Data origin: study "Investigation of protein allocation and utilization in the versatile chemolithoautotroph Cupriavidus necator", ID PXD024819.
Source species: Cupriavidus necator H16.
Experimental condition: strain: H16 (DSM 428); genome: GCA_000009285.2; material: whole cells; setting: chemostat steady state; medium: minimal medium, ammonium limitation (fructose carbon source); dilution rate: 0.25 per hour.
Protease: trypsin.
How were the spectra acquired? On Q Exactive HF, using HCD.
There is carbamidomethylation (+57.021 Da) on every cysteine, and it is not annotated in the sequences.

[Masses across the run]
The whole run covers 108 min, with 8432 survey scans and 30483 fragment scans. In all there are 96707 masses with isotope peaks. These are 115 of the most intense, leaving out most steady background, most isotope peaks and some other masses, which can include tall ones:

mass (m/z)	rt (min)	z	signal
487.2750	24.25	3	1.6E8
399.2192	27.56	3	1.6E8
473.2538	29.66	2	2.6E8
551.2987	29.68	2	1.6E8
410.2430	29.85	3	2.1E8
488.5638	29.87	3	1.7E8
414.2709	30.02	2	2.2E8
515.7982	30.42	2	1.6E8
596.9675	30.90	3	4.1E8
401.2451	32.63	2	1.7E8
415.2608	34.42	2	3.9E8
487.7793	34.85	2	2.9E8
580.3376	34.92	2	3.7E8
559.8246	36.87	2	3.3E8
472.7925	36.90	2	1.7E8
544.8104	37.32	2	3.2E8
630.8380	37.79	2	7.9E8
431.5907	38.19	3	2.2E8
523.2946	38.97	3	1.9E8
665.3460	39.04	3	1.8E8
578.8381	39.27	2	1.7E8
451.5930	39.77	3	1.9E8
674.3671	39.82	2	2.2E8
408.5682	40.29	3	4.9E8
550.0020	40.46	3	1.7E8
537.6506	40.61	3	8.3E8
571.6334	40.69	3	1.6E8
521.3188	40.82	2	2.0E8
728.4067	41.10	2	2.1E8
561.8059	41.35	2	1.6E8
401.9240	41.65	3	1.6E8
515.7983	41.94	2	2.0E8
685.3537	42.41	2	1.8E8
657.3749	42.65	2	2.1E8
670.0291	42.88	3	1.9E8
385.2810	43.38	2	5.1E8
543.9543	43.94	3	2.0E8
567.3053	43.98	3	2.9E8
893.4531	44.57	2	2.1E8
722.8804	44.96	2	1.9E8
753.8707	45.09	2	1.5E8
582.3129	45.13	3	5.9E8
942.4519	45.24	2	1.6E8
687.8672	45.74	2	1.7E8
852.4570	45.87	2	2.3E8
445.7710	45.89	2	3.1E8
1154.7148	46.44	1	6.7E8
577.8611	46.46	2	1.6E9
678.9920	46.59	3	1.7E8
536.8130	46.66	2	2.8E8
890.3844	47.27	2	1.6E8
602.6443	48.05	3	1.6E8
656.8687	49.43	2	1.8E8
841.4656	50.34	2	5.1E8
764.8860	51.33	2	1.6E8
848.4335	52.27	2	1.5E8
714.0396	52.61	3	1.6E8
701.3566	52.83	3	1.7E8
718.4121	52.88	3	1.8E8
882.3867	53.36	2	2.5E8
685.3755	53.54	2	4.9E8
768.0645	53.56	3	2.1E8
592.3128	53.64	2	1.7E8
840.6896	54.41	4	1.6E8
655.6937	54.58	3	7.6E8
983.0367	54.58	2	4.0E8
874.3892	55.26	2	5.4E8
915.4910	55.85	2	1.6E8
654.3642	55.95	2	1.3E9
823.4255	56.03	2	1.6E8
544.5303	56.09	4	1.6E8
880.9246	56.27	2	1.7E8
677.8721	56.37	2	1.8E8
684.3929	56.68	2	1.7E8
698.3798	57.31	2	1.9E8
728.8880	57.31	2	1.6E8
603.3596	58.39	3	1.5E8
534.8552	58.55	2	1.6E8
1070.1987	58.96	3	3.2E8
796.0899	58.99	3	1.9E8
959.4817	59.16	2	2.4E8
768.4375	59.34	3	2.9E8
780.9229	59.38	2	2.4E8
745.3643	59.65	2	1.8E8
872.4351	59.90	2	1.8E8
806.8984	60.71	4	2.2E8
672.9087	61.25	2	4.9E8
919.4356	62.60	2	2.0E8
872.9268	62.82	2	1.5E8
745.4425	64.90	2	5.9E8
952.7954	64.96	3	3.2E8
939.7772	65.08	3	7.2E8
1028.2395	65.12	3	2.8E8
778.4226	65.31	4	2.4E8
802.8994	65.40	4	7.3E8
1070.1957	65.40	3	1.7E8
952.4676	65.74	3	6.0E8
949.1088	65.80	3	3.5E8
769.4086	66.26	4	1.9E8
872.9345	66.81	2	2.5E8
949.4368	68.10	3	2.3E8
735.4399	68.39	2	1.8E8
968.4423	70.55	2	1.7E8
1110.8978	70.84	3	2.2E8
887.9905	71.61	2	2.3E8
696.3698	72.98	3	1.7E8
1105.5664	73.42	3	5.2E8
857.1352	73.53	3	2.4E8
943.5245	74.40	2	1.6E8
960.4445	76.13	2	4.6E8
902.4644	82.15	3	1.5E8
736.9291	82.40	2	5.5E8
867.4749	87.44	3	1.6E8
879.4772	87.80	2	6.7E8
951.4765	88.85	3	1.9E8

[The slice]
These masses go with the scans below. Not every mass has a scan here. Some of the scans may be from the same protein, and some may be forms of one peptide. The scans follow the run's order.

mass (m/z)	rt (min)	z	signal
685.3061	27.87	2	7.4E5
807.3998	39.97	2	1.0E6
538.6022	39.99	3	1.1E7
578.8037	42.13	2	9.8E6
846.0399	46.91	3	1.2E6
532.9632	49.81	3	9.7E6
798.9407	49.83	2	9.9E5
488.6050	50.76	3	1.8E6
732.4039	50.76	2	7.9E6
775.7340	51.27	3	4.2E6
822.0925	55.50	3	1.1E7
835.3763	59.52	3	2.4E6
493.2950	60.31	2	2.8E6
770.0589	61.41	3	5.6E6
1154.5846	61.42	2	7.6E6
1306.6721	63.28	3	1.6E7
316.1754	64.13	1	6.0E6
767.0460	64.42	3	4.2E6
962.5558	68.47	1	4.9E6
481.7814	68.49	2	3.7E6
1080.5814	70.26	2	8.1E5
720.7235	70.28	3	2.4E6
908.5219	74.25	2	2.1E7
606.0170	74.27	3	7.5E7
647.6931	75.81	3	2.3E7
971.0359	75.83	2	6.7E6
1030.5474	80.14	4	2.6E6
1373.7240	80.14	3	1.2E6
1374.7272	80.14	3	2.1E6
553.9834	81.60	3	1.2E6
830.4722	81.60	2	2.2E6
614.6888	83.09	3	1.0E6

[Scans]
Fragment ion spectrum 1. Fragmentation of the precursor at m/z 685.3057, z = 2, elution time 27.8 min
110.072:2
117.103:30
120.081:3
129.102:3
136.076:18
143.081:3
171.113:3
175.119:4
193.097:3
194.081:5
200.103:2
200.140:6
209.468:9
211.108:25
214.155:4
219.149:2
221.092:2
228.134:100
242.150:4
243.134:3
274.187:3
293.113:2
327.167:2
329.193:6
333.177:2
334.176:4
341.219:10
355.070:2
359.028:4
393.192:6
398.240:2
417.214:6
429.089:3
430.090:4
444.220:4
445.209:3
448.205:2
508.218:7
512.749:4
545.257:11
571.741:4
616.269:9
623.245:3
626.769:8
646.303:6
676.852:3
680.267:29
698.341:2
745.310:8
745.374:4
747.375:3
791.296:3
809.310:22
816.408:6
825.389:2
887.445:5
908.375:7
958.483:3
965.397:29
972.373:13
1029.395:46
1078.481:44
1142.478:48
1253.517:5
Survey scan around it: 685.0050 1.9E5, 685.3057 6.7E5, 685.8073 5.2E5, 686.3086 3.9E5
Leading candidate: VQLGYEGDDM[+15.9949]AR
Certainty: very high
Assigned peaks: 175.119 = y1, 393.192 = y3, 508.218 = y4, 623.245 = y5, 680.267 = y6, 809.310 = y7, 972.373 = y8, 1029.395 = y9, 1142.478 = y10, 571.741 = y10^2, 228.134 = b2, 341.219 = b3, 398.240 = b4, 747.375 = b7, 329.193 = y3-64, 444.220 = y4-64, 616.269 = y6-64, 745.310 = y7-64, 791.296 = y7-18, 908.375 = y8-64, 965.397 = y9-64, 1078.481 = y10-64, 1253.517 = y11-17, 626.769 = y11-18^2, 211.108 = b2-17, 200.140 = a2, 171.113 = int(LG), 193.097 = int(GY-28), 214.155 = int(QL-28), 221.092 = int(GY), 242.150 = int(QL), 293.113 = int(YE), 334.176 = int(LGY), 136.076 = imm Y

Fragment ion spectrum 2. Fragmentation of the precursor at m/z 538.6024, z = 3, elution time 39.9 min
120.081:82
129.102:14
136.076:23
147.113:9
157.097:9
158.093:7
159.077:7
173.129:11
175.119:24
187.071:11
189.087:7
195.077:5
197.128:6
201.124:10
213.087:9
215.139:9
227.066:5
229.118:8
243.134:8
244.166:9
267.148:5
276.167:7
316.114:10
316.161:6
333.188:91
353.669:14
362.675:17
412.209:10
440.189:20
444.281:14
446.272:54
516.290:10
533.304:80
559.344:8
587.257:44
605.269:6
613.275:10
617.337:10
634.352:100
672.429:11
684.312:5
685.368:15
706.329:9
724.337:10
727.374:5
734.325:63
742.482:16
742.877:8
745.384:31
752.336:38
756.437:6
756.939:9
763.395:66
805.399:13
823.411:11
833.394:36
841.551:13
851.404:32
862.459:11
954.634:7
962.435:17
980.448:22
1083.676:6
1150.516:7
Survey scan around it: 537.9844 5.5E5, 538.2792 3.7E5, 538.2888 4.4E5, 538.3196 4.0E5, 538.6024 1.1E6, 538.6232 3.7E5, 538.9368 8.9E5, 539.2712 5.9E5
Leading candidate: EDGRFFVETSLGTR
Certainty: very high
Assigned peaks: 175.119 = y1, 276.167 = y2, 333.188 = y3, 446.272 = y4, 533.304 = y5, 634.352 = y6, 763.395 = y7, 862.459 = y8, 685.368 = y12^2, 742.877 = y13^2, 605.269 = b5, 752.336 = b6, 851.404 = b7, 980.448 = b8, 158.093 = y1-17, 316.161 = y3-17, 745.384 = y7-18, 227.066 = b2-18, 440.189 = b4-18, 587.257 = b5-18, 734.325 = b6-18, 833.394 = b7-18, 962.435 = b8-18, 1150.516 = b10-18, 724.337 = a6, 823.411 = a7, 159.077 = int(GT), 173.129 = int(SL-28), 189.087 = int(TS), 201.124 = int(SL), 229.118 = int(VE), 120.081 = imm F
Further peaks fit a co-eluting peptide: VGEEIEIVGIKPTVK, 3+, precursor 537.65. Ions: 147.113 = y1, 157.097 = b2, 444.281 = y4, 742.482 = y7, 841.551 = y8, 954.634 = y9, 1083.676 = y10

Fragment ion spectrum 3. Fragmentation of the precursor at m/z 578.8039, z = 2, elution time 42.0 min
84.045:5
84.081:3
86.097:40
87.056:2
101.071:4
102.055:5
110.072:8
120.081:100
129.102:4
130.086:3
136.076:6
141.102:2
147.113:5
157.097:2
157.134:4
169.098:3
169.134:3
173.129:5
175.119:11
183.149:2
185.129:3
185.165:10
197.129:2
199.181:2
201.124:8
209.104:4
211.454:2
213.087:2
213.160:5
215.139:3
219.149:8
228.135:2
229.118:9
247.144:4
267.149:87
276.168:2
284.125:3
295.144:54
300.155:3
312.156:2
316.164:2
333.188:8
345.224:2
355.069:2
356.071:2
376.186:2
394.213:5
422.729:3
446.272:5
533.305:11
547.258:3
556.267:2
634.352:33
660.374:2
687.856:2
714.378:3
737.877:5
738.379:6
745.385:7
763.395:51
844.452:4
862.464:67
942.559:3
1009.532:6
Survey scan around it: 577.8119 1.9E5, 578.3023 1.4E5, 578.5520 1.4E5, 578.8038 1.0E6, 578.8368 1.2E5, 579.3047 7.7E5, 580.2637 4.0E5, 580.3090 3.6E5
Relative to scan 2, the neutral mass is about 457.19 Da lighter. The peaks in common include scan 2's y1, y2, y3, y4, y5, y6, y7 and y8. Shifted by that mass: that scan's b6 to 295.144 (b2 here), b7 to 394.213 (b3 here).
Leading candidate: FFVETSLGTR
Certainty: very high
Assigned peaks: 175.119 = y1, 276.168 = y2, 333.188 = y3, 446.272 = y4, 533.305 = y5, 634.352 = y6, 763.395 = y7, 862.464 = y8, 1009.532 = y9, 295.144 = b2, 394.213 = b3, 316.164 = y3-17, 745.385 = y7-18, 844.452 = y8-18, 422.729 = y8-18^2, 267.149 = a2, 173.129 = int(SL-28), 201.124 = int(SL), 219.149 = int(FV-28), 229.118 = int(VE), 247.144 = int(FV), 376.186 = int(FVE), 84.045 = imm E-18, 86.097 = imm L/I, 102.055 = imm E, 120.081 = imm F

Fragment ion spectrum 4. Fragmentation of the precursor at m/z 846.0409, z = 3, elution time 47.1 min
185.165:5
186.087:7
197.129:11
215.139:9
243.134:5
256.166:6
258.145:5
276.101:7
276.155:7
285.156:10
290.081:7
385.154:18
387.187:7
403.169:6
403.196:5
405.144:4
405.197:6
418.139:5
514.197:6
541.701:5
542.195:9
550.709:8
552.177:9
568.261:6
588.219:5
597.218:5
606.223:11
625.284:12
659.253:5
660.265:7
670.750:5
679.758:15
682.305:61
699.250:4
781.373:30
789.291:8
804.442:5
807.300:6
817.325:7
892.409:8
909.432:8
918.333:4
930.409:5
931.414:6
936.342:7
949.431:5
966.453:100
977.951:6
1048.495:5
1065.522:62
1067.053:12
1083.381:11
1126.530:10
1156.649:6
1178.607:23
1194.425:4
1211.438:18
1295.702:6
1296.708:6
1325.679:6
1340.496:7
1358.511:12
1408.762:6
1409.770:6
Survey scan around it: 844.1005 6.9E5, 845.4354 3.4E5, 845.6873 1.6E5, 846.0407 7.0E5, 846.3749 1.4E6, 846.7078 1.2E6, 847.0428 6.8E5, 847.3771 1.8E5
Leading candidate: ELCEQM[+15.9949]EM[+15.9949]QFLVGQVGGYEEK
Certainty: very high
Assigned peaks: 276.155 = y2, 405.197 = y3, 568.261 = y4, 625.284 = y5, 682.305 = y6, 781.373 = y7, 909.432 = y8, 966.453 = y9, 1065.522 = y10, 1178.607 = y11, 1325.679 = y12, 243.134 = b2, 403.169 = b3, 660.265 = b5, 807.300 = b6, 936.342 = b7, 1083.381 = b8, 1211.438 = b9, 1358.511 = b10, 258.145 = y2-18, 387.187 = y3-18, 892.409 = y8-17, 949.431 = y9-17, 1048.495 = y10-17, 930.409 = y16-17^2, 385.154 = b3-18, 514.197 = b4-18, 789.291 = b6-18, 918.333 = b7-18, 1340.496 = b10-18, 215.139 = a2, 186.087 = int(GQ), 276.101 = int(QM[+15.9949]), 285.156 = int(VGQ), 290.081 = int(CE), 405.144 = int(EQM[+15.9949]), 418.139 = int(CEQ), 552.177 = int(QM[+15.9949]EM[+15.9949])
Further peaks fit a co-eluting peptide: ALAM[+15.9949]PTSRPPSIGIPVISAAAGGSCH, 3+, precursor 845.43. Ions: 256.166 = b3, 588.219 = y6, 659.253 = y7, 817.325 = y9, 1126.530 = y12, 1408.762 = b14

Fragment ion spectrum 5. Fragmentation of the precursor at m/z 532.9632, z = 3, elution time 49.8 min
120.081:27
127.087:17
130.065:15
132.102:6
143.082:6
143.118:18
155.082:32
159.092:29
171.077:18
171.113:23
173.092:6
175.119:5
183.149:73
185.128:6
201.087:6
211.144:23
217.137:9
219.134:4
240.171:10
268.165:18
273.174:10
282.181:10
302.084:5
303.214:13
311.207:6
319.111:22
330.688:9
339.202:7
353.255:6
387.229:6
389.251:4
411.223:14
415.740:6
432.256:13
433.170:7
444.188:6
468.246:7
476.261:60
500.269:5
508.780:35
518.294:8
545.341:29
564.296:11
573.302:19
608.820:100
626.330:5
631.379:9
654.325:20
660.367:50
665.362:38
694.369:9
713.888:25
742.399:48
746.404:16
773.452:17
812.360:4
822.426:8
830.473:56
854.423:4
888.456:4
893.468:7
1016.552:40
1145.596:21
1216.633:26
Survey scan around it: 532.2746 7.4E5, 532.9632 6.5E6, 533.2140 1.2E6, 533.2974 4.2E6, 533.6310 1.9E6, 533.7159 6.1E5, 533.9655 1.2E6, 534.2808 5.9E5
Leading candidate: LGPIAEWGLDLERK
Certainty: very high
Assigned peaks: 303.214 = y2, 432.256 = y3, 545.341 = y4, 273.174 = y4^2, 660.367 = y5, 330.688 = y5^2, 773.452 = y6, 387.229 = y6^2, 830.473 = y7, 415.740 = y7^2, 1016.552 = y8, 508.780 = y8^2, 1145.596 = y9, 573.302 = y9^2, 1216.633 = y10, 608.820 = y10^2, 665.362 = y11^2, 713.888 = y12^2, 476.261 = y12^3, 742.399 = y13^2, 171.113 = b2, 268.165 = b3, 500.269 = y8-17^2, 564.296 = y9-18^2, 143.118 = a2, 240.171 = a3, 127.087 = int(GP-28), 155.082 = int(GP), 173.092 = int(AE-28), 183.149 = int(PI-28), 185.128 = int(IA), 201.087 = int(AE), 211.144 = int(PI), 282.181 = int(PIA), 339.202 = int(GPIA), 411.223 = int(PIAE), 444.188 = int(AEWG), 654.325 = int(PIAEWG), 159.092 = imm W

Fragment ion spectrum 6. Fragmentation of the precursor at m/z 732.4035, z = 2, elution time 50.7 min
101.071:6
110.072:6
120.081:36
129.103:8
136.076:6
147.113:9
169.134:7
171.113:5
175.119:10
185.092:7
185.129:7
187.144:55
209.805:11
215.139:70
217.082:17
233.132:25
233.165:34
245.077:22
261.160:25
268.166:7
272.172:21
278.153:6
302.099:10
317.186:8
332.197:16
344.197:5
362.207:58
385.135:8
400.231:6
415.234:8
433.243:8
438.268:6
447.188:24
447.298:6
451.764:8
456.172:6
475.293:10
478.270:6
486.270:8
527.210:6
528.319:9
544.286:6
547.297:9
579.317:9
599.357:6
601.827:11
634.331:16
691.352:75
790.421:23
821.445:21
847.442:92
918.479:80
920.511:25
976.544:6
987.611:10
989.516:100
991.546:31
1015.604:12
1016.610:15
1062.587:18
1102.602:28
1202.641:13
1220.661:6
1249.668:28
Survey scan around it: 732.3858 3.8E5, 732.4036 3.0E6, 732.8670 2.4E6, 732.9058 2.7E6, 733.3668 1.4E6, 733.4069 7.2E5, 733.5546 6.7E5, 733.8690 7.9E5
Leading candidate: TIFIAAGVGSFQPR
Certainty: very high
Assigned peaks: 175.119 = y1, 272.172 = y2, 400.231 = y3, 547.297 = y4, 634.331 = y5, 691.352 = y6, 790.421 = y7, 847.442 = y8, 918.479 = y9, 989.516 = y10, 1102.602 = y11, 1249.668 = y12, 215.139 = b2, 362.207 = b3, 475.293 = b4, 344.197 = b3-18, 528.319 = b5-18, 599.357 = b6-18, 187.144 = a2, 447.298 = a4, 185.129 = int(IA), 233.165 = int(IF-28), 261.160 = int(IF), 332.197 = int(FIA), 101.071 = imm Q, 120.081 = imm F
Further peaks fit a co-eluting peptide: DEGTAAVEITSIMK, 2+, precursor 732.87. Ions: 147.113 = y1, 245.077 = b2, 278.153 = y2, 302.099 = b3, 478.270 = y4, 579.317 = y5, 821.445 = y7, 920.511 = y8, 991.546 = y9, 1062.587 = y10, 1220.661 = y12

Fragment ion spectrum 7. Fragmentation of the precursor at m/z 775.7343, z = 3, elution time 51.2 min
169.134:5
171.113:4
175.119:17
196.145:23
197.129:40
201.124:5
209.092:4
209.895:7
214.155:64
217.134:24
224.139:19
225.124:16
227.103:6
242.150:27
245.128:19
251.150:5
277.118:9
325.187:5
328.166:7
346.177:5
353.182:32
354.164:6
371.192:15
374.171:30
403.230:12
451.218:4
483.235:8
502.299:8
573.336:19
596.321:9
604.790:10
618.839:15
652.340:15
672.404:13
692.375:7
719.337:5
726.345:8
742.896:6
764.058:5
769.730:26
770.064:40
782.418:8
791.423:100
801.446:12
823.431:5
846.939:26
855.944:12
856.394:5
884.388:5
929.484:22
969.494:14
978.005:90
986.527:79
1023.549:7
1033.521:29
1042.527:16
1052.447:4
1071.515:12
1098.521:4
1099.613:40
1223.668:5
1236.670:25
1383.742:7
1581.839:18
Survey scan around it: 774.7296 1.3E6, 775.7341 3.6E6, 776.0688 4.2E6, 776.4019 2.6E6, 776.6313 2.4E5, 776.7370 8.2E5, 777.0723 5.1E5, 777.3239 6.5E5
Leading candidate: QIEPFEPTFHLGQEVAVVER
Certainty: very high
Assigned peaks: 175.119 = y1, 403.230 = y3, 502.299 = y4, 573.336 = y5, 672.404 = y6, 801.446 = y7, 986.527 = y9, 1099.613 = y10, 1236.670 = y11, 618.839 = y11^2, 1383.742 = y12, 692.375 = y12^2, 742.896 = y13^2, 1581.839 = y14, 791.423 = y14^2, 855.944 = y15^2, 929.484 = y16^2, 978.005 = y17^2, 652.340 = y17^3, 1042.527 = y18^2, 242.150 = b2, 371.192 = b3, 969.494 = y9-17, 782.418 = y14-18^2, 846.939 = y15-18^2, 1033.521 = y18-18^2, 224.139 = b2-18, 225.124 = b2-17, 353.182 = b3-18, 354.164 = b3-17, 451.218 = b4-17, 726.345 = b6-18, 1071.515 = b9-18, 604.790 = b10-18^2, 214.155 = a2, 769.730 = p-18^3, 770.064 = p-17^3, 171.113 = int(LG), 209.092 = int(EP-18), 217.134 = int(PF-28), 227.103 = int(EP), 245.128 = int(PF), 251.150 = int(HL), 277.118 = int(FE), 328.166 = int(PTF-18), 346.177 = int(PTF), 374.171 = int(EPF), 483.235 = int(PTFH), 596.321 = int(PTFHL), 719.337 = int(PFEPTF)

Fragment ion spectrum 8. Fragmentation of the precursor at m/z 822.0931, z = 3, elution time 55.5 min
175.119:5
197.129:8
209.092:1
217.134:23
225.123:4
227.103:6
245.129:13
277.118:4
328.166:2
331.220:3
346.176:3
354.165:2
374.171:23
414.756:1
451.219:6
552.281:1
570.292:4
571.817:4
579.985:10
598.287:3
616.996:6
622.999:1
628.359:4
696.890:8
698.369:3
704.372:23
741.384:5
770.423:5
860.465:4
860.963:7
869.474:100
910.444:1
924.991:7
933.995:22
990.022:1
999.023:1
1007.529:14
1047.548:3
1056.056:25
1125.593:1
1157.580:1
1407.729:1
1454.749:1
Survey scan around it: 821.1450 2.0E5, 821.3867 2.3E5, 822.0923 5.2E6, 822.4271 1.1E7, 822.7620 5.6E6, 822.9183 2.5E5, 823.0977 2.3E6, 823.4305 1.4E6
Leading candidate: [-17.0265]-QIEPFEPTFHLGQEVAVVERR
Certainty: very high
Assigned peaks: 175.119 = y1, 331.220 = y2, 414.756 = y7^2, 571.817 = y10^2, 628.359 = y11^2, 696.890 = y12^2, 770.423 = y13^2, 869.474 = y15^2, 933.995 = y16^2, 1007.529 = y17^2, 1056.056 = y18^2, 704.372 = y18^3, 225.123 = b2, 354.165 = b3, 451.219 = b4, 598.287 = b5, 1125.593 = y10-17, 860.465 = y15-18^2, 860.963 = y15-17^2, 924.991 = y16-18^2, 999.023 = y17-17^2, 1047.548 = y18-17^2, 197.129 = a2, 570.292 = a5, 209.092 = int(EP-18), 217.134 = int(PF-28), 227.103 = int(EP), 245.129 = int(PF), 277.118 = int(FE), 328.166 = int(PTF-18), 346.176 = int(PTF), 374.171 = int(EPF)

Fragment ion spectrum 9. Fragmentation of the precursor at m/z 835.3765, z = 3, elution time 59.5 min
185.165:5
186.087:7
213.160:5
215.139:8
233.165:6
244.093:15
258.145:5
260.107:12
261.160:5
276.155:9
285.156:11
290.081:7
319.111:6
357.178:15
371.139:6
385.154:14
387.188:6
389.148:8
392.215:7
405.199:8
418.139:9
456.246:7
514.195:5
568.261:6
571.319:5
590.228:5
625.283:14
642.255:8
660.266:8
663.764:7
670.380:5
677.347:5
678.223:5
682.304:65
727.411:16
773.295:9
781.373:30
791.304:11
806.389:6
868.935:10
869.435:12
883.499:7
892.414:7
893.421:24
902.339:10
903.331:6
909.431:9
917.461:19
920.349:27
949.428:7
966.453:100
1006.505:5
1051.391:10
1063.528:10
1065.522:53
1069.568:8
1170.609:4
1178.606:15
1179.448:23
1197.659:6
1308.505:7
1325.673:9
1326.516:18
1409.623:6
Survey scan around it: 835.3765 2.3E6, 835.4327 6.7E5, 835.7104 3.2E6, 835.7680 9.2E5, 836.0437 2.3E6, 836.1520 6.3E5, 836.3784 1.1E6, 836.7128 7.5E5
Against scan 4, the neutral mass is about 31.99 Da lighter. Shared peaks include that scan's y5, y6, y7, y8, y9, y10, y11 and y12. Moved by the same mass: that scan's b8 to 1051.391, b9 to 1179.448, b10 to 1326.516.
Leading candidate: ELCEQMEMQFLVGQVGGYEEK
Certainty: very high
Assigned peaks: 276.155 = y2, 405.199 = y3, 568.261 = y4, 625.283 = y5, 682.304 = y6, 781.373 = y7, 909.431 = y8, 966.453 = y9, 1065.522 = y10, 1178.606 = y11, 1325.673 = y12, 660.266 = b5, 791.304 = b6, 920.349 = b7, 1051.391 = b8, 1179.448 = b9, 1326.516 = b10, 258.145 = y2-18, 387.188 = y3-18, 949.428 = y9-17, 385.154 = b3-18, 514.195 = b4-18, 642.255 = b5-18, 773.295 = b6-18, 902.339 = b7-18, 1308.505 = b10-18, 215.139 = a2, 185.165 = int(LV-28), 186.087 = int(GQ), 213.160 = int(LV), 233.165 = int(FL-28), 260.107 = int(QM), 261.160 = int(FL), 285.156 = int(VGQ), 290.081 = int(CE), 371.139 = int(EQM-18), 389.148 = int(EQM), 418.139 = int(CEQ)

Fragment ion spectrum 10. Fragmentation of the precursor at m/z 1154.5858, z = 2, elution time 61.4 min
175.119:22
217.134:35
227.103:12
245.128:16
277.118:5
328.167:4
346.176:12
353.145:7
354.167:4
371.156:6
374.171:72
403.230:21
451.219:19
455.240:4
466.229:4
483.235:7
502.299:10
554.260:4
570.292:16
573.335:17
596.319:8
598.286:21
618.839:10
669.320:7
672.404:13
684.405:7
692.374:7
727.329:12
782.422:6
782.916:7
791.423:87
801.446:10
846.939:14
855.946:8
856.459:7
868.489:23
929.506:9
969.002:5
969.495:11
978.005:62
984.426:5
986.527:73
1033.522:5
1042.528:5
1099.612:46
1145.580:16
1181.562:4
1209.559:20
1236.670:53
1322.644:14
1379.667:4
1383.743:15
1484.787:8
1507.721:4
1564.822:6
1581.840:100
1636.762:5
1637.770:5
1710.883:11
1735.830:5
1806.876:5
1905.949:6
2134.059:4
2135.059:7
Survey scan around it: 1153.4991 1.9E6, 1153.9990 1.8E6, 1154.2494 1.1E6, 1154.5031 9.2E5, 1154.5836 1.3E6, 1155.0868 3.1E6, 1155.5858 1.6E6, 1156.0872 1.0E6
Compared with scan 7, the neutral mass is about 17.02 Da lighter. Recurring here: scan 7's y11^2, y12, y12^2, y14, y14^2, y15^2, y17^2 and y18^2. Shifted by that mass: scan 7's b3 to 354.167.
Leading candidate: [-17.0265]-QIEPFEPTFHLGQEVAVVER
Certainty: very high
Assigned peaks: 175.119 = y1, 403.230 = y3, 502.299 = y4, 573.335 = y5, 672.404 = y6, 801.446 = y7, 929.506 = y8, 986.527 = y9, 1099.612 = y10, 1236.670 = y11, 618.839 = y11^2, 1383.743 = y12, 692.374 = y12^2, 1484.787 = y13, 1581.840 = y14, 791.423 = y14^2, 1710.883 = y15, 855.946 = y15^2, 978.005 = y17^2, 1042.528 = y18^2, 354.167 = b3, 451.219 = b4, 598.286 = b5, 727.329 = b6, 1209.559 = b10, 1322.644 = b11, 1379.667 = b12, 1507.721 = b13, 1636.762 = b14, 1735.830 = b15, 1806.876 = b16, 1905.949 = b17, 2134.059 = b19, 969.495 = y9-17, 1564.822 = y14-17, 782.422 = y14-18^2, 782.916 = y14-17^2, 846.939 = y15-18^2, 969.002 = y17-18^2, 1033.522 = y18-18^2, 570.292 = a5, 1181.562 = a10, 1145.580 = p-18^2, 217.134 = int(PF-28), 227.103 = int(EP), 245.128 = int(PF), 277.118 = int(FE), 328.167 = int(PTF-18), 346.176 = int(PTF), 374.171 = int(EPF), 455.240 = int(FHLG), 483.235 = int(PTFH), 596.319 = int(PTFHL), 1637.770 = b14+i, 2135.059 = b19+i

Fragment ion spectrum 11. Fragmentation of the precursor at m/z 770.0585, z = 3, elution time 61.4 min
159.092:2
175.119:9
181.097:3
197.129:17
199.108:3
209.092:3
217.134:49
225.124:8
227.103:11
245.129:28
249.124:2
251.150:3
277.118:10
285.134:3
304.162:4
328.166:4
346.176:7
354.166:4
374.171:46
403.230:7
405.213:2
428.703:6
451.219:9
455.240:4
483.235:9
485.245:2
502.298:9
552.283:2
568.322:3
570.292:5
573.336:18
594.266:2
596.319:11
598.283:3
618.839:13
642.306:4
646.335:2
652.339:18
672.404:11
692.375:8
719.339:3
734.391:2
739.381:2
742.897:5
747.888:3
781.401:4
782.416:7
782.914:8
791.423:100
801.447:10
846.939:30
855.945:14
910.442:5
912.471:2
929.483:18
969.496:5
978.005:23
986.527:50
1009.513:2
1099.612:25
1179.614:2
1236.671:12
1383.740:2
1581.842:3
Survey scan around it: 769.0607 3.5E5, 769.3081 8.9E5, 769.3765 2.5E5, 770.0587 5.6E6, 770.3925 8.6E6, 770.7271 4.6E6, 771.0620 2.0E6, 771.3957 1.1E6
Same neutral mass as scan 10, at another charge and at about the same time. The peaks in common include scan 10's y11, y11^2, y12, y12^2, y14, y14^2, y15^2 and y17^2.
Leading candidate: [-17.0265]-QIEPFEPTFHLGQEVAVVER
Certainty: very high
Assigned peaks: 175.119 = y1, 304.162 = y2, 403.230 = y3, 502.298 = y4, 573.336 = y5, 672.404 = y6, 801.447 = y7, 986.527 = y9, 1099.612 = y10, 1236.671 = y11, 618.839 = y11^2, 1383.740 = y12, 692.375 = y12^2, 742.897 = y13^2, 1581.842 = y14, 791.423 = y14^2, 855.945 = y15^2, 929.483 = y16^2, 978.005 = y17^2, 652.339 = y17^3, 225.124 = b2, 354.166 = b3, 451.219 = b4, 598.283 = b5, 912.471 = y8-17, 969.496 = y9-17, 734.391 = y13-17^2, 782.416 = y14-18^2, 782.914 = y14-17^2, 846.939 = y15-18^2, 197.129 = a2, 570.292 = a5, 181.097 = int(PT-18), 199.108 = int(PT), 209.092 = int(EP-18), 217.134 = int(PF-28), 227.103 = int(EP), 245.129 = int(PF), 249.124 = int(TF), 251.150 = int(HL), 277.118 = int(FE), 285.134 = int(FH), 328.166 = int(PTF-18), 346.176 = int(PTF), 374.171 = int(EPF), 455.240 = int(FHLG), 483.235 = int(PTFH), 596.319 = int(PTFHL), 719.339 = int(PFEPTF)

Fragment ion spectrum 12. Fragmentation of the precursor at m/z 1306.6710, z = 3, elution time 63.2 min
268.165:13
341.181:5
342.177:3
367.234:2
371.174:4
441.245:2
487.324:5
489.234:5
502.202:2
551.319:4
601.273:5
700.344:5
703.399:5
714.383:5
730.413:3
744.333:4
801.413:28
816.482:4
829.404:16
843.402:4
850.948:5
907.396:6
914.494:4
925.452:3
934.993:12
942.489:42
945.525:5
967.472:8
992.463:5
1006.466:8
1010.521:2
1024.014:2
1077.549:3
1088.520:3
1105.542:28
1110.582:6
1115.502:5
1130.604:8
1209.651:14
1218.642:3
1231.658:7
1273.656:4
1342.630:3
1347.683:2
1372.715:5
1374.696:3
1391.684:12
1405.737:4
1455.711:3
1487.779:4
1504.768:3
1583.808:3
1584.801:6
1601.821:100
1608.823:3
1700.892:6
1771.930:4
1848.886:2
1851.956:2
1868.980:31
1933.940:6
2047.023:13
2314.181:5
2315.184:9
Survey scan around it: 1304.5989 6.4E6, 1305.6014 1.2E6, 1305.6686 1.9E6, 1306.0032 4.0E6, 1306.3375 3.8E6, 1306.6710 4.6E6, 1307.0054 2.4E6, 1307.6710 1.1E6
Leading candidate: VVGGQCVELYPDKPIYDIPAVPICTGQELTDNLLK isolated at M+3
Certainty: very high
Assigned peaks: 487.324 = y4, 703.399 = y6, 816.482 = y7, 945.525 = y8, 1130.604 = y10, 1231.658 = y11, 1391.684 = y12, 1504.768 = y13, 1601.821 = y14, 801.413 = y14^2, 1700.892 = y15, 850.948 = y15^2, 1771.930 = y16, 1868.980 = y17, 934.993 = y17^2, 1405.737 = y25^2, 441.245 = b5, 601.273 = b6, 700.344 = b7, 1105.542 = b10, 1933.940 = b17, 967.472 = b17^2, 2047.023 = b18, 1024.014 = b18^2, 2314.181 = b21, 1583.808 = y14-18, 1584.801 = y14-17, 1851.956 = y17-17, 925.452 = b9-17, 268.165 = int(PAV), 341.181 = int(PDK), 342.177 = int(VGGQ), 371.174 = int(PIC), 489.234 = int(LYPD), 551.319 = int(PDKPI), 714.383 = int(PDKPIY), 2315.184 = b21+i

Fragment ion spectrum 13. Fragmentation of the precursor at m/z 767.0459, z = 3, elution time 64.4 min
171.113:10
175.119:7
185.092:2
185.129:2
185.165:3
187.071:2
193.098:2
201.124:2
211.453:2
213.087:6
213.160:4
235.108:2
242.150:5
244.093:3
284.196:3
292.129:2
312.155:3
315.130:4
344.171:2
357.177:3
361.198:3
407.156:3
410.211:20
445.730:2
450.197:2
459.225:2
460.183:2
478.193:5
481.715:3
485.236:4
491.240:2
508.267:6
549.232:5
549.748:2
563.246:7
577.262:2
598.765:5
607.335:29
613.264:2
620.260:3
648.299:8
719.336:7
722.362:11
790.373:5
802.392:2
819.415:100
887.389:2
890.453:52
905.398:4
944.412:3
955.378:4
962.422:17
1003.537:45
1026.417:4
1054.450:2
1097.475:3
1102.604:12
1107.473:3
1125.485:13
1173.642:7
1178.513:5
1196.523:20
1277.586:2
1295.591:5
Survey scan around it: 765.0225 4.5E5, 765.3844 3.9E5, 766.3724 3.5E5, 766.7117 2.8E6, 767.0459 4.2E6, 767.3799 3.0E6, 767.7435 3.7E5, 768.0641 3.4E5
Leading candidate: AVADQYAADGYAVLAPDVFWR isolated at M+1
Certainty: very high
Assigned peaks: 175.119 = y1, 361.198 = y2, 508.267 = y3, 607.335 = y4, 722.362 = y5, 819.415 = y6, 410.211 = y6^2, 890.453 = y7, 445.730 = y7^2, 1003.537 = y8, 1102.604 = y9, 1173.642 = y10, 171.113 = b2, 242.150 = b3, 357.177 = b4, 485.236 = b5, 648.299 = b6, 719.336 = b7, 790.373 = b8, 905.398 = b9, 962.422 = b10, 1125.485 = b11, 1196.523 = b12, 1295.591 = b13, 344.171 = y2-17, 491.240 = y3-17, 802.392 = y6-17, 887.389 = b9-18, 944.412 = b10-18, 1107.473 = b11-18, 1178.513 = b12-18, 1277.586 = b13-18, 185.092 = int(PD-28), 185.129 = int(LA), 185.165 = int(VL-28), 187.071 = int(AD), 213.087 = int(PD), 213.160 = int(VL), 235.108 = int(YA), 244.093 = int(DQ), 284.196 = int(AVL), 292.129 = int(QY), 312.155 = int(PDV), 315.130 = int(ADQ), 407.156 = int(DQY), 459.225 = int(PDVF), 478.193 = int(ADQY)

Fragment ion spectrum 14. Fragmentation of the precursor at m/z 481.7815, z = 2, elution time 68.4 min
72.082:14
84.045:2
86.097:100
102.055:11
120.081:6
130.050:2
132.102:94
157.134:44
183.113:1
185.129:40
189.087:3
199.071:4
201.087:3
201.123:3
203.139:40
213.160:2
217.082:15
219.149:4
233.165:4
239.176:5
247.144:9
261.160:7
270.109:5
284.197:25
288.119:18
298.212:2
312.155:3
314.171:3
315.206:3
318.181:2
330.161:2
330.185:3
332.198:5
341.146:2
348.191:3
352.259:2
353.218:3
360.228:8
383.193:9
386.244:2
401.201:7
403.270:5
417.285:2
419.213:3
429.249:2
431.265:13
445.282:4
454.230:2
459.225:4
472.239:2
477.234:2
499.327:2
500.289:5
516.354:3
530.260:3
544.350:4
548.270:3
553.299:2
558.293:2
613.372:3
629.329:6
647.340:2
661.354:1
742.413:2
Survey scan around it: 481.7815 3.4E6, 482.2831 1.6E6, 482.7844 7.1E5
Leading candidate: ALVFLSEAL
Certainty: very high
Assigned peaks: 132.102 = y1, 203.139 = y2, 419.213 = y4, 185.129 = b2, 284.197 = b3, 431.265 = b4, 544.350 = b5, 314.171 = y3-18, 401.201 = y4-18, 661.354 = y6-18, 613.372 = b6-18, 742.413 = b7-18, 157.134 = a2, 403.270 = a4, 516.354 = a5, 183.113 = int(LS-18), 189.087 = int(SE-28), 199.071 = int(SE-18), 201.087 = int(EA), 201.123 = int(LS), 213.160 = int(LV), 217.082 = int(SE), 219.149 = int(VF-28), 233.165 = int(FL-28), 247.144 = int(VF), 261.160 = int(FL), 270.109 = int(SEA-18), 288.119 = int(SEA), 348.191 = int(FLS), 360.228 = int(LVF), 477.234 = int(FLSE), 72.082 = imm V, 84.045 = imm E-18, 86.097 = imm L/I, 102.055 = imm E, 120.081 = imm F

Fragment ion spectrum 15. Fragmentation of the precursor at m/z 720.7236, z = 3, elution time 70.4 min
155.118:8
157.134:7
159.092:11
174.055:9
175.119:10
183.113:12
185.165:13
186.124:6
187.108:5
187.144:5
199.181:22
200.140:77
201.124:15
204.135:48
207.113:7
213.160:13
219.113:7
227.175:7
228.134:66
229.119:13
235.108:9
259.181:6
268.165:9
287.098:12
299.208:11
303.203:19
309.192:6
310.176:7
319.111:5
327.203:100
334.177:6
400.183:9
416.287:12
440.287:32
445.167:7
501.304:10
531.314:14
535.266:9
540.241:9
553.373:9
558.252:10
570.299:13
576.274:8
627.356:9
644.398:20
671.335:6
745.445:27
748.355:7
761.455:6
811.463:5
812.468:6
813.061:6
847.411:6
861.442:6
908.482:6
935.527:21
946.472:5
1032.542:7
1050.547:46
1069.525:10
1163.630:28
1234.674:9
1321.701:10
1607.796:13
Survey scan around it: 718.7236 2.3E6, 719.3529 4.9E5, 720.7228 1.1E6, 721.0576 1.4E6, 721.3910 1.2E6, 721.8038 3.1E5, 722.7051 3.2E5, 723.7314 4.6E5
Leading candidate: NLVIIGGGDSALDW[+3.9949]TLDLVGK
Certainty: high
Assigned peaks: 204.135 = y2, 303.203 = y3, 416.287 = y4, 531.314 = y5, 644.398 = y6, 745.445 = y7, 935.527 = y8, 1050.547 = y9, 1163.630 = y10, 1234.674 = y11, 1321.701 = y12, 1607.796 = y16, 228.134 = b2, 327.203 = b3, 440.287 = b4, 553.373 = b5, 186.124 = y2-18, 187.108 = y2-17, 1032.542 = y9-18, 309.192 = b3-18, 310.176 = b3-17, 908.482 = b10-18, 200.140 = a2, 299.208 = a3, 185.165 = int(LV-28), 199.181 = int(II-28), 201.124 = int(LD-28), 213.160 = int(LV), 227.175 = int(II), 229.119 = int(LD), 287.098 = int(GGGD), 159.092 = imm W

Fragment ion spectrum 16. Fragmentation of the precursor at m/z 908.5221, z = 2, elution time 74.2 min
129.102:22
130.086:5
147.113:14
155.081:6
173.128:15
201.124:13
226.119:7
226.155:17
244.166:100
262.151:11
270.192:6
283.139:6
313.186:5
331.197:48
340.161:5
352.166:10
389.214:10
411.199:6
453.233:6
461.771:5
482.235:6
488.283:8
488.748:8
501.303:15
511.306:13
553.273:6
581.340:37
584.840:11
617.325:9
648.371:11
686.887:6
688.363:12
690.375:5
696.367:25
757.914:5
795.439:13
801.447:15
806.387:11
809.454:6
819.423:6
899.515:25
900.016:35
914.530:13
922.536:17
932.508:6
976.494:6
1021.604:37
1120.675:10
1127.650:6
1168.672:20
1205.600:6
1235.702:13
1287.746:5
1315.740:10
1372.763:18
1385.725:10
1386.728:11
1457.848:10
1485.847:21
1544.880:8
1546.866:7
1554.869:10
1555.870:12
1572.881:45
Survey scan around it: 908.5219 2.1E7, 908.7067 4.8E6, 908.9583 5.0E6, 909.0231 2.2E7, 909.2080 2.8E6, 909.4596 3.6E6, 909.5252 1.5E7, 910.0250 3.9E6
Leading candidate: RLPVDDLLVFFGLSPK
Certainty: very high
Assigned peaks: 147.113 = y1, 244.166 = y2, 331.197 = y3, 501.303 = y5, 648.371 = y6, 795.439 = y7, 1120.675 = y10, 1235.702 = y11, 270.192 = b2, 581.340 = b5, 696.367 = b6, 809.454 = b7, 922.536 = b8, 461.771 = b8^2, 1021.604 = b9, 511.306 = b9^2, 1168.672 = b10, 584.840 = b10^2, 1315.740 = b11, 1372.763 = b12, 686.887 = b12^2, 1485.847 = b13, 1572.881 = b14, 129.102 = y1-18, 130.086 = y1-17, 226.155 = y2-18, 313.186 = y3-18, 1554.869 = b14-18, 1287.746 = a11, 1457.848 = a13, 1544.880 = a14, 899.515 = p-18^2, 900.016 = p-17^2, 173.128 = int(LS-28), 201.124 = int(LS), 352.166 = int(FFG), 1555.870 = b14-18+i
Further peaks fit a co-eluting peptide: FGVSAAAMAVAAAPGAGGAAAAEEQTEFNVILAEVGANK, 4+, precursor 908.71. Ions: 389.214 = y4, 488.283 = y5, 617.325 = y6, 688.363 = y7, 801.447 = y8, 806.387 = b9, 914.530 = y9, 976.494 = b11

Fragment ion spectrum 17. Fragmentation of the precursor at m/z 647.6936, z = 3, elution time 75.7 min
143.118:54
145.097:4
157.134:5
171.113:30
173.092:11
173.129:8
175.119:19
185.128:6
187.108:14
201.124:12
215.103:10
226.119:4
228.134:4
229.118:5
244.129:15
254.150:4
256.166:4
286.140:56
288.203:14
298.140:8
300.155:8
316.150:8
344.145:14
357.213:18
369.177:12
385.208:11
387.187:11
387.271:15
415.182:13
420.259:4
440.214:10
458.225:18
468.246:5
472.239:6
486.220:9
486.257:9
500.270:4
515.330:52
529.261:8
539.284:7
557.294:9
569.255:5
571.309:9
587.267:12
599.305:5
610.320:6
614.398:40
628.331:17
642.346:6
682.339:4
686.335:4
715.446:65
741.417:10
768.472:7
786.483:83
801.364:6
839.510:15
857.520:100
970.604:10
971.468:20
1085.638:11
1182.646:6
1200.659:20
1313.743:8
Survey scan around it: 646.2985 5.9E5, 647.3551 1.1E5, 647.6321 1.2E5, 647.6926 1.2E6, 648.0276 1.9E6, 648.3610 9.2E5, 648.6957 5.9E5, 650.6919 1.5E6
Leading candidate: AVDVTAALDDIAATVQVLR
Certainty: very high
Assigned peaks: 175.119 = y1, 288.203 = y2, 387.271 = y3, 515.330 = y4, 614.398 = y5, 715.446 = y6, 786.483 = y7, 857.520 = y8, 970.604 = y9, 1085.638 = y10, 1200.659 = y11, 1313.743 = y12, 171.113 = b2, 286.140 = b3, 385.208 = b4, 486.257 = b5, 557.294 = b6, 628.331 = b7, 741.417 = b8, 971.468 = b10, 768.472 = y7-18, 839.510 = y8-18, 420.259 = y8-18^2, 1182.646 = y11-18, 468.246 = b5-18, 539.284 = b6-18, 610.320 = b7-18, 143.118 = a2, 357.213 = a4, 145.097 = int(TA-28), 157.134 = int(AL-28), 173.092 = int(TA), 173.129 = int(VT-28), 185.128 = int(AL), 187.108 = int(VD-28), 201.124 = int(VT), 215.103 = int(VD), 226.119 = int(TAA-18), 228.134 = int(VQ), 229.118 = int(LD), 244.129 = int(TAA), 256.166 = int(AAL), 298.140 = int(DVT-18), 300.155 = int(ALD), 316.150 = int(DVT), 344.145 = int(LDD), 387.187 = int(DVTA), 415.182 = int(ALDD)

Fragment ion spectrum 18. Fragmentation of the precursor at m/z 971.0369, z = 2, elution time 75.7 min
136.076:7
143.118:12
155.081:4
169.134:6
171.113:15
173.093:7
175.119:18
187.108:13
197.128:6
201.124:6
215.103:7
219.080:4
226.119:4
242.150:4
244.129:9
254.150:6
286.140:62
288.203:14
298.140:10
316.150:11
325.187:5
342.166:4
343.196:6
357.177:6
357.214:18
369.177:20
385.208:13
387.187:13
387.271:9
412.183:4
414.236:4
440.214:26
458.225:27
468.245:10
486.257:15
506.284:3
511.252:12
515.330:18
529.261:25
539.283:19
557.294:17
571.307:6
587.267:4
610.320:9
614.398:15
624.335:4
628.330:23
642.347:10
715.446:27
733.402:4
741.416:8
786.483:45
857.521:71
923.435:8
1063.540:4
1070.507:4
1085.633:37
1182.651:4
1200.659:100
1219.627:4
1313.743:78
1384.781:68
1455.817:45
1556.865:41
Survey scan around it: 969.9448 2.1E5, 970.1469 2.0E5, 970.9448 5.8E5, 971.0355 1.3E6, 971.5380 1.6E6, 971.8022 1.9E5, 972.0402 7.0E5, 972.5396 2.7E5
The same neutral mass as scan 17, in a different charge state and at about the same time. Shared peaks include that scan's y4, y5, y6, y7, y8, y10, y11 and y12.
Leading candidate: AVDVTAALDDIAATVQVLR
Certainty: very high
Assigned peaks: 175.119 = y1, 288.203 = y2, 387.271 = y3, 515.330 = y4, 614.398 = y5, 715.446 = y6, 786.483 = y7, 857.521 = y8, 1085.633 = y10, 1200.659 = y11, 1313.743 = y12, 1384.781 = y13, 1455.817 = y14, 1556.865 = y15, 171.113 = b2, 286.140 = b3, 385.208 = b4, 486.257 = b5, 557.294 = b6, 628.330 = b7, 741.416 = b8, 1182.651 = y11-18, 468.245 = b5-18, 539.283 = b6-18, 610.320 = b7-18, 143.118 = a2, 357.214 = a4, 155.081 = int(TA-18), 173.093 = int(TA), 187.108 = int(VD-28), 201.124 = int(VT), 215.103 = int(VD), 226.119 = int(TAA-18), 244.129 = int(TAA), 298.140 = int(DVT-18), 316.150 = int(DVT), 343.196 = int(VTAA), 387.187 = int(DVTA)

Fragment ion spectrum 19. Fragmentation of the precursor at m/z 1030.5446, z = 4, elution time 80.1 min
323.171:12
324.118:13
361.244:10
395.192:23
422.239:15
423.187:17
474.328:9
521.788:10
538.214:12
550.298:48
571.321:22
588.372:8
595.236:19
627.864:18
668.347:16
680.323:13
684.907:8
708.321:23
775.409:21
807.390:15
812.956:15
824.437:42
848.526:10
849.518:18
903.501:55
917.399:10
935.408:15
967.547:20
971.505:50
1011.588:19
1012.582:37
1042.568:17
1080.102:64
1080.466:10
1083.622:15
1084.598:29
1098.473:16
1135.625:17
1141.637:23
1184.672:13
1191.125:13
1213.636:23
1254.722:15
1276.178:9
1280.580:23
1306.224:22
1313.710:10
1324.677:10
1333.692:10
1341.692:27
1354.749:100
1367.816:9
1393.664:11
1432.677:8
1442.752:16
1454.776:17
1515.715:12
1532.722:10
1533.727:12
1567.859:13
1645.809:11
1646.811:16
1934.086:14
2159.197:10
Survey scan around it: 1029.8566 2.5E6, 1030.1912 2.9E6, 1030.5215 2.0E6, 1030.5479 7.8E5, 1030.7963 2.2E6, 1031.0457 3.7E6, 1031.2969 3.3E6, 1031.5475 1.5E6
Leading candidate: VDTAAGSFDAYLSLPPAGVQPGAPGIVLLQEIFGVNEHIR
Certainty: high
Assigned peaks: 668.347 = y5, 824.437 = y7, 971.505 = y8, 1084.598 = y9, 1213.636 = y10, 1341.692 = y11, 1454.776 = y12, 1567.859 = y13, 1934.086 = y17, 967.547 = y17^2, 2159.197 = y20, 1080.102 = y20^2, 1306.224 = y25^2, 1354.749 = y26^2, 903.501 = y26^3, 935.408 = b10, 1098.473 = b11, 1135.625 = y21-17^2, 917.399 = b10-18, 1080.466 = b11-18, 1280.580 = b13-18, 1393.664 = b14-18, 323.171 = int(PPAG), 422.239 = int(PPAGV), 550.298 = int(PPAGVQ)

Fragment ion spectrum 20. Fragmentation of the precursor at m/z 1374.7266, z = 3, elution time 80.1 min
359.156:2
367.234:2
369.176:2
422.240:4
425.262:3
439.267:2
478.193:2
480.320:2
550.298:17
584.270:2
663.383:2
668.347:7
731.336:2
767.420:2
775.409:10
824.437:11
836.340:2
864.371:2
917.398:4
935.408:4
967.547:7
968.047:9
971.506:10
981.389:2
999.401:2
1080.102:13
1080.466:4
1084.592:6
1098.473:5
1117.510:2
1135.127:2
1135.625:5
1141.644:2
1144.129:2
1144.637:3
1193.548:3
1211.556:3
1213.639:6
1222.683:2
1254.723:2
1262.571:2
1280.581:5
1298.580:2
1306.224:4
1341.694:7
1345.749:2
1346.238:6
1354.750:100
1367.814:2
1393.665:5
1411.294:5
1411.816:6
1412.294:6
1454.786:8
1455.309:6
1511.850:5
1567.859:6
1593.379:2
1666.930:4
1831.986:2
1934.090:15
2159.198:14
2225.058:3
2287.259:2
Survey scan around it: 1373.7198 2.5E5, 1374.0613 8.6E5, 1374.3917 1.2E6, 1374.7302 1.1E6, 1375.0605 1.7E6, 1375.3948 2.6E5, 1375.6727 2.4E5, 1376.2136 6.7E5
Leading candidate: VDTAAGSFDAYLSLPPAGVQPGAPGIVLLQEIFGVNEHIR isolated at M+3
Certainty: very high
Assigned peaks: 425.262 = y3, 668.347 = y5, 767.420 = y6, 824.437 = y7, 971.506 = y8, 1084.592 = y9, 1213.639 = y10, 1341.694 = y11, 1454.786 = y12, 1567.859 = y13, 1666.930 = y14, 1934.090 = y17, 967.547 = y17^2, 2159.198 = y20, 1080.102 = y20^2, 2287.259 = y21, 1144.129 = y21^2, 1306.224 = y25^2, 1354.750 = y26^2, 1411.294 = y27^2, 864.371 = b9, 935.408 = b10, 1098.473 = b11, 1211.556 = b12, 1298.580 = b13, 1135.127 = y21-18^2, 1135.625 = y21-17^2, 1345.749 = y26-18^2, 1346.238 = y26-17^2, 369.176 = b4-18, 584.270 = b7-18, 731.336 = b8-18, 917.398 = b10-18, 1080.466 = b11-18, 1193.548 = b12-18, 1280.581 = b13-18, 1393.665 = b14-18, 359.156 = int(DTAA), 367.234 = int(PGIV), 422.240 = int(PPAGV), 480.320 = int(PGIVL), 550.298 = int(PPAGVQ), 968.047 = y17^2+i, 1144.637 = y21^2+i

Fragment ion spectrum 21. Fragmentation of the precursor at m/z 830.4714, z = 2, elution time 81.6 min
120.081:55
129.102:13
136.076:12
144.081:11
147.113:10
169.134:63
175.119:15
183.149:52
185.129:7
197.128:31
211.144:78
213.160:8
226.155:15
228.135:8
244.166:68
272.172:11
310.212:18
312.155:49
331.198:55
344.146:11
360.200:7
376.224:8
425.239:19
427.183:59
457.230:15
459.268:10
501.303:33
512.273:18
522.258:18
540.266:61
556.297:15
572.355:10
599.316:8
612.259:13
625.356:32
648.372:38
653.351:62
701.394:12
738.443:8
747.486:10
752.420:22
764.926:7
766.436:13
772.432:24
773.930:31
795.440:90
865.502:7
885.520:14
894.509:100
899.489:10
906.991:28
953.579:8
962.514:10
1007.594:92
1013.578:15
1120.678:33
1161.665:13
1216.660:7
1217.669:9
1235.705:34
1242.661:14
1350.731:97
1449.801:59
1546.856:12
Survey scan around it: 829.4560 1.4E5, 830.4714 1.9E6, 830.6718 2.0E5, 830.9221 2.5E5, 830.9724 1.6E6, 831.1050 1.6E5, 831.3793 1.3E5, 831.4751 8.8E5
Relative to scan 16, the neutral mass is about 156.10 Da lighter. Shared peaks include that scan's y1, y2, y3, y5, y6, y7, y10 and y11. Shifted by that mass: that scan's b5 to 425.239 (b4 here), b6 to 540.266 (b5 here), b7 to 653.351 (b6 here), b8 to 766.436 (b7 here), b9 to 865.502 (b8 here).
Leading candidate: LPVDDLLVFFGLSPK
Certainty: very high
Assigned peaks: 147.113 = y1, 244.166 = y2, 331.198 = y3, 501.303 = y5, 648.372 = y6, 795.440 = y7, 894.509 = y8, 1007.594 = y9, 1120.678 = y10, 1235.705 = y11, 1350.731 = y12, 1449.801 = y13, 1546.856 = y14, 773.930 = y14^2, 211.144 = b2, 310.212 = b3, 425.239 = b4, 540.266 = b5, 653.351 = b6, 766.436 = b7, 865.502 = b8, 1216.660 = b11, 129.102 = y1-18, 226.155 = y2-18, 764.926 = y14-18^2, 522.258 = b5-18, 183.149 = a2, 512.273 = a5, 625.356 = a6, 738.443 = a7, 169.134 = int(PV-28), 197.128 = int(PV), 213.160 = int(LV), 312.155 = int(PVD), 344.146 = int(DDL), 427.183 = int(PVDD), 457.230 = int(DDLL), 120.081 = imm F, 1217.669 = b11+i

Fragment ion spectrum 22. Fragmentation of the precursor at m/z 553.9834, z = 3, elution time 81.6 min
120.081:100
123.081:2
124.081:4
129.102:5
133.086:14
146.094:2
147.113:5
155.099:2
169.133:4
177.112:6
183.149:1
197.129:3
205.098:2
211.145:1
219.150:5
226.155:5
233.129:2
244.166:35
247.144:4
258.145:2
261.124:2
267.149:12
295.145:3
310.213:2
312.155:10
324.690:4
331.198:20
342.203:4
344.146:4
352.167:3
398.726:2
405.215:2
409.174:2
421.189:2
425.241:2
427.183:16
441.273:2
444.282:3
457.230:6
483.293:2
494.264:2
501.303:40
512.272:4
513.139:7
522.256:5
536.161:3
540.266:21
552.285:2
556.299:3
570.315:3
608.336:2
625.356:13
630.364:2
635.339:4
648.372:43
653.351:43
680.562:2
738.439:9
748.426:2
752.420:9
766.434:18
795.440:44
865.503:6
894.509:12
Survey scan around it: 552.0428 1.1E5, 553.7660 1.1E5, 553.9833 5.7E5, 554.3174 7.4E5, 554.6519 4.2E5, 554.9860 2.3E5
Same neutral mass as scan 21, at another charge and at about the same time. Recurring here: that scan's b8, y1, y2, y3, y5, y6, y7 and y8.
Leading candidate: LPVDDLLVFFGLSPK
Certainty: very high
Assigned peaks: 147.113 = y1, 244.166 = y2, 331.198 = y3, 444.282 = y4, 501.303 = y5, 648.372 = y6, 324.690 = y6^2, 795.440 = y7, 894.509 = y8, 211.145 = b2, 310.213 = b3, 425.241 = b4, 540.266 = b5, 653.351 = b6, 766.434 = b7, 865.503 = b8, 129.102 = y1-18, 226.155 = y2-18, 483.293 = y5-18, 630.364 = y6-18, 522.256 = b5-18, 635.339 = b6-18, 748.426 = b7-18, 183.149 = a2, 512.272 = a5, 625.356 = a6, 738.439 = a7, 169.133 = int(PV-28), 197.129 = int(PV), 205.098 = int(FG), 219.150 = int(VF-28), 247.144 = int(VF), 258.145 = int(GLS), 267.149 = int(FF-28), 295.145 = int(FF), 312.155 = int(PVD), 342.203 = int(DLL), 344.146 = int(DDL), 352.167 = int(FFG), 405.215 = int(FGLS), 427.183 = int(PVDD), 441.273 = int(DLLV), 457.230 = int(DDLL), 120.081 = imm F

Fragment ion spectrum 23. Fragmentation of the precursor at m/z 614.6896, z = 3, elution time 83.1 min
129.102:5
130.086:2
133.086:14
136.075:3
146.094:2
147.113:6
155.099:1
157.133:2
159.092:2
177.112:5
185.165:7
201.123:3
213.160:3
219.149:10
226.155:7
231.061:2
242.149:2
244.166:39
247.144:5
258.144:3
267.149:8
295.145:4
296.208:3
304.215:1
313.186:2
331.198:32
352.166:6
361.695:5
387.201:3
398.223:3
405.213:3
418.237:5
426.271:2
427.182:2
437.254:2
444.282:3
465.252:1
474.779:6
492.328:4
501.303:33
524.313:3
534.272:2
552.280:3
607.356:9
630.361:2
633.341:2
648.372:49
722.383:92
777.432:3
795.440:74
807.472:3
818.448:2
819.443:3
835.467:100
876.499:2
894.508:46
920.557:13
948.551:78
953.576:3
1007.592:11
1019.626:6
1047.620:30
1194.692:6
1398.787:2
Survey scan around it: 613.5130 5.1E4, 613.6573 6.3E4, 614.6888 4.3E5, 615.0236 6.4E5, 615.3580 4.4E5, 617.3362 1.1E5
Compared with scan 16, this peptide measures about 26.02 Da heavier. Recurring here: that scan's y1, y2, y3, y5, y6 and y7. Moved by the same mass: that scan's b2 to 296.208, b5 to 607.356, b6 to 722.383, b7 to 835.467, b8 to 948.551.
Leading candidate: [+26.0157]-RLPVDDLLVFFGLSPK
Certainty: moderate
Assigned peaks: 147.113 = y1, 244.166 = y2, 331.198 = y3, 444.282 = y4, 501.303 = y5, 648.372 = y6, 795.440 = y7, 398.223 = y7^2, 894.508 = y8, 1007.592 = y9, 296.208 = b2, 492.328 = b4, 607.356 = b5, 722.383 = b6, 361.695 = b6^2, 835.467 = b7, 418.237 = b7^2, 948.551 = b8, 474.779 = b8^2, 1047.620 = b9, 524.313 = b9^2, 1194.692 = b10, 1398.787 = b12, 129.102 = y1-18, 130.086 = y1-17, 226.155 = y2-18, 313.186 = y3-18, 426.271 = y4-18, 242.149 = y5-18^2, 630.361 = y6-18, 777.432 = y7-18, 876.499 = y8-18, 818.448 = b7-17, 807.472 = a7, 920.557 = a8, 1019.626 = a9, 185.165 = int(LV-28), 201.123 = int(LS), 213.160 = int(LV), 219.149 = int(VF-28), 231.061 = int(DD), 247.144 = int(VF), 258.144 = int(GLS), 267.149 = int(FF-28), 295.145 = int(FF), 352.166 = int(FFG), 405.213 = int(FGLS), 427.182 = int(PVDD), 465.252 = int(FFGL)

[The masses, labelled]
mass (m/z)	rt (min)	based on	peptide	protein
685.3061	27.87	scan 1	VQLGYEGDDM[+15.9949]AR	Dienelactone hydrolase family protein (Q0K4U8)
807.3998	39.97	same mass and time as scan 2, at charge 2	EDGRFFVETSLGTR	H16_A2592
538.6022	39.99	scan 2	EDGRFFVETSLGTR	H16_A2592
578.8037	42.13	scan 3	FFVETSLGTR	H16_A2592
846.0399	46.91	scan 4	ELCEQM[+15.9949]EM[+15.9949]QFLVGQVGGYEEK	H16_A2592
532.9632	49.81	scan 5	LGPIAEWGLDLERK	H16_A2592
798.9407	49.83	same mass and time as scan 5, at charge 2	LGPIAEWGLDLERK	H16_A2592
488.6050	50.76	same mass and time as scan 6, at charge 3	TIFIAAGVGSFQPR	H16_A2592
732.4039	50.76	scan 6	TIFIAAGVGSFQPR	H16_A2592
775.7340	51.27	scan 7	QIEPFEPTFHLGQEVAVVER	H16_A2592
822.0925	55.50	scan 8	[-17.0265]-QIEPFEPTFHLGQEVAVVERR	H16_A2592
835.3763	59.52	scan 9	ELCEQMEMQFLVGQVGGYEEK	H16_A2592
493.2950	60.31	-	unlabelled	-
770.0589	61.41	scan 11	[-17.0265]-QIEPFEPTFHLGQEVAVVER	H16_A2592
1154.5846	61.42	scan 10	[-17.0265]-QIEPFEPTFHLGQEVAVVER	H16_A2592
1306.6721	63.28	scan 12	VVGGQCVELYPDKPIYDIPAVPICTGQELTDNLLK isolated at M+3	H16_A2592
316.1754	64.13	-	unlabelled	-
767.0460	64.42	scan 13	AVADQYAADGYAVLAPDVFWR isolated at M+1	Dienelactone hydrolase family protein (Q0K4U8)
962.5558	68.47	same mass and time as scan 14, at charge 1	ALVFLSEAL	Dienelactone hydrolase family protein (Q0K4U8)
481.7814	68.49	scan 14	ALVFLSEAL	Dienelactone hydrolase family protein (Q0K4U8)
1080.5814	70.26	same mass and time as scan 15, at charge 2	NLVIIGGGDSALDW[+3.9949]TLDLVGK	H16_A2592
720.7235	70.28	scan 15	NLVIIGGGDSALDW[+3.9949]TLDLVGK	H16_A2592
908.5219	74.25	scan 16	RLPVDDLLVFFGLSPK	H16_A2592
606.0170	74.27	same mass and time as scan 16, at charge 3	RLPVDDLLVFFGLSPK	H16_A2592
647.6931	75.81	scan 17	AVDVTAALDDIAATVQVLR	Dienelactone hydrolase family protein (Q0K4U8)
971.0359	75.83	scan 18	AVDVTAALDDIAATVQVLR	Dienelactone hydrolase family protein (Q0K4U8)
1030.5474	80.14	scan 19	VDTAAGSFDAYLSLPPAGVQPGAPGIVLLQEIFGVNEHIR	Dienelactone hydrolase family protein (Q0K4U8)
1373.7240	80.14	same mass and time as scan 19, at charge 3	VDTAAGSFDAYLSLPPAGVQPGAPGIVLLQEIFGVNEHIR	Dienelactone hydrolase family protein (Q0K4U8)
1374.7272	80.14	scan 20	VDTAAGSFDAYLSLPPAGVQPGAPGIVLLQEIFGVNEHIR isolated at M+3	Dienelactone hydrolase family protein (Q0K4U8)
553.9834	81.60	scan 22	LPVDDLLVFFGLSPK	H16_A2592
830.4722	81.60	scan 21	LPVDDLLVFFGLSPK	H16_A2592
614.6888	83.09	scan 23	[+26.0157]-RLPVDDLLVFFGLSPK (uncertain)	H16_A2592, if the peptide is right

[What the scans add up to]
- Scans 1, 13, 14, 17, 18, 19 and 20: 5 peptides of Dienelactone hydrolase family protein (H16_B0175, Q0K4U8). These scans cover residues 12-72, 77-88, 95-113 and 228-236 of its 236 residues.
- Scans 2, 3, 4, 5, 6, 7, 8, 9, 10, 11, 12, 15, 16, 21 and 22: 11 peptides of Ferredoxin--NADP reductase 2 (H16_A2592, Q0K8J6). These scans cover residues 62-131, 136-149, 178-198, 223-243 and 261-290 of its 369 residues. Scan 23 may belong here too.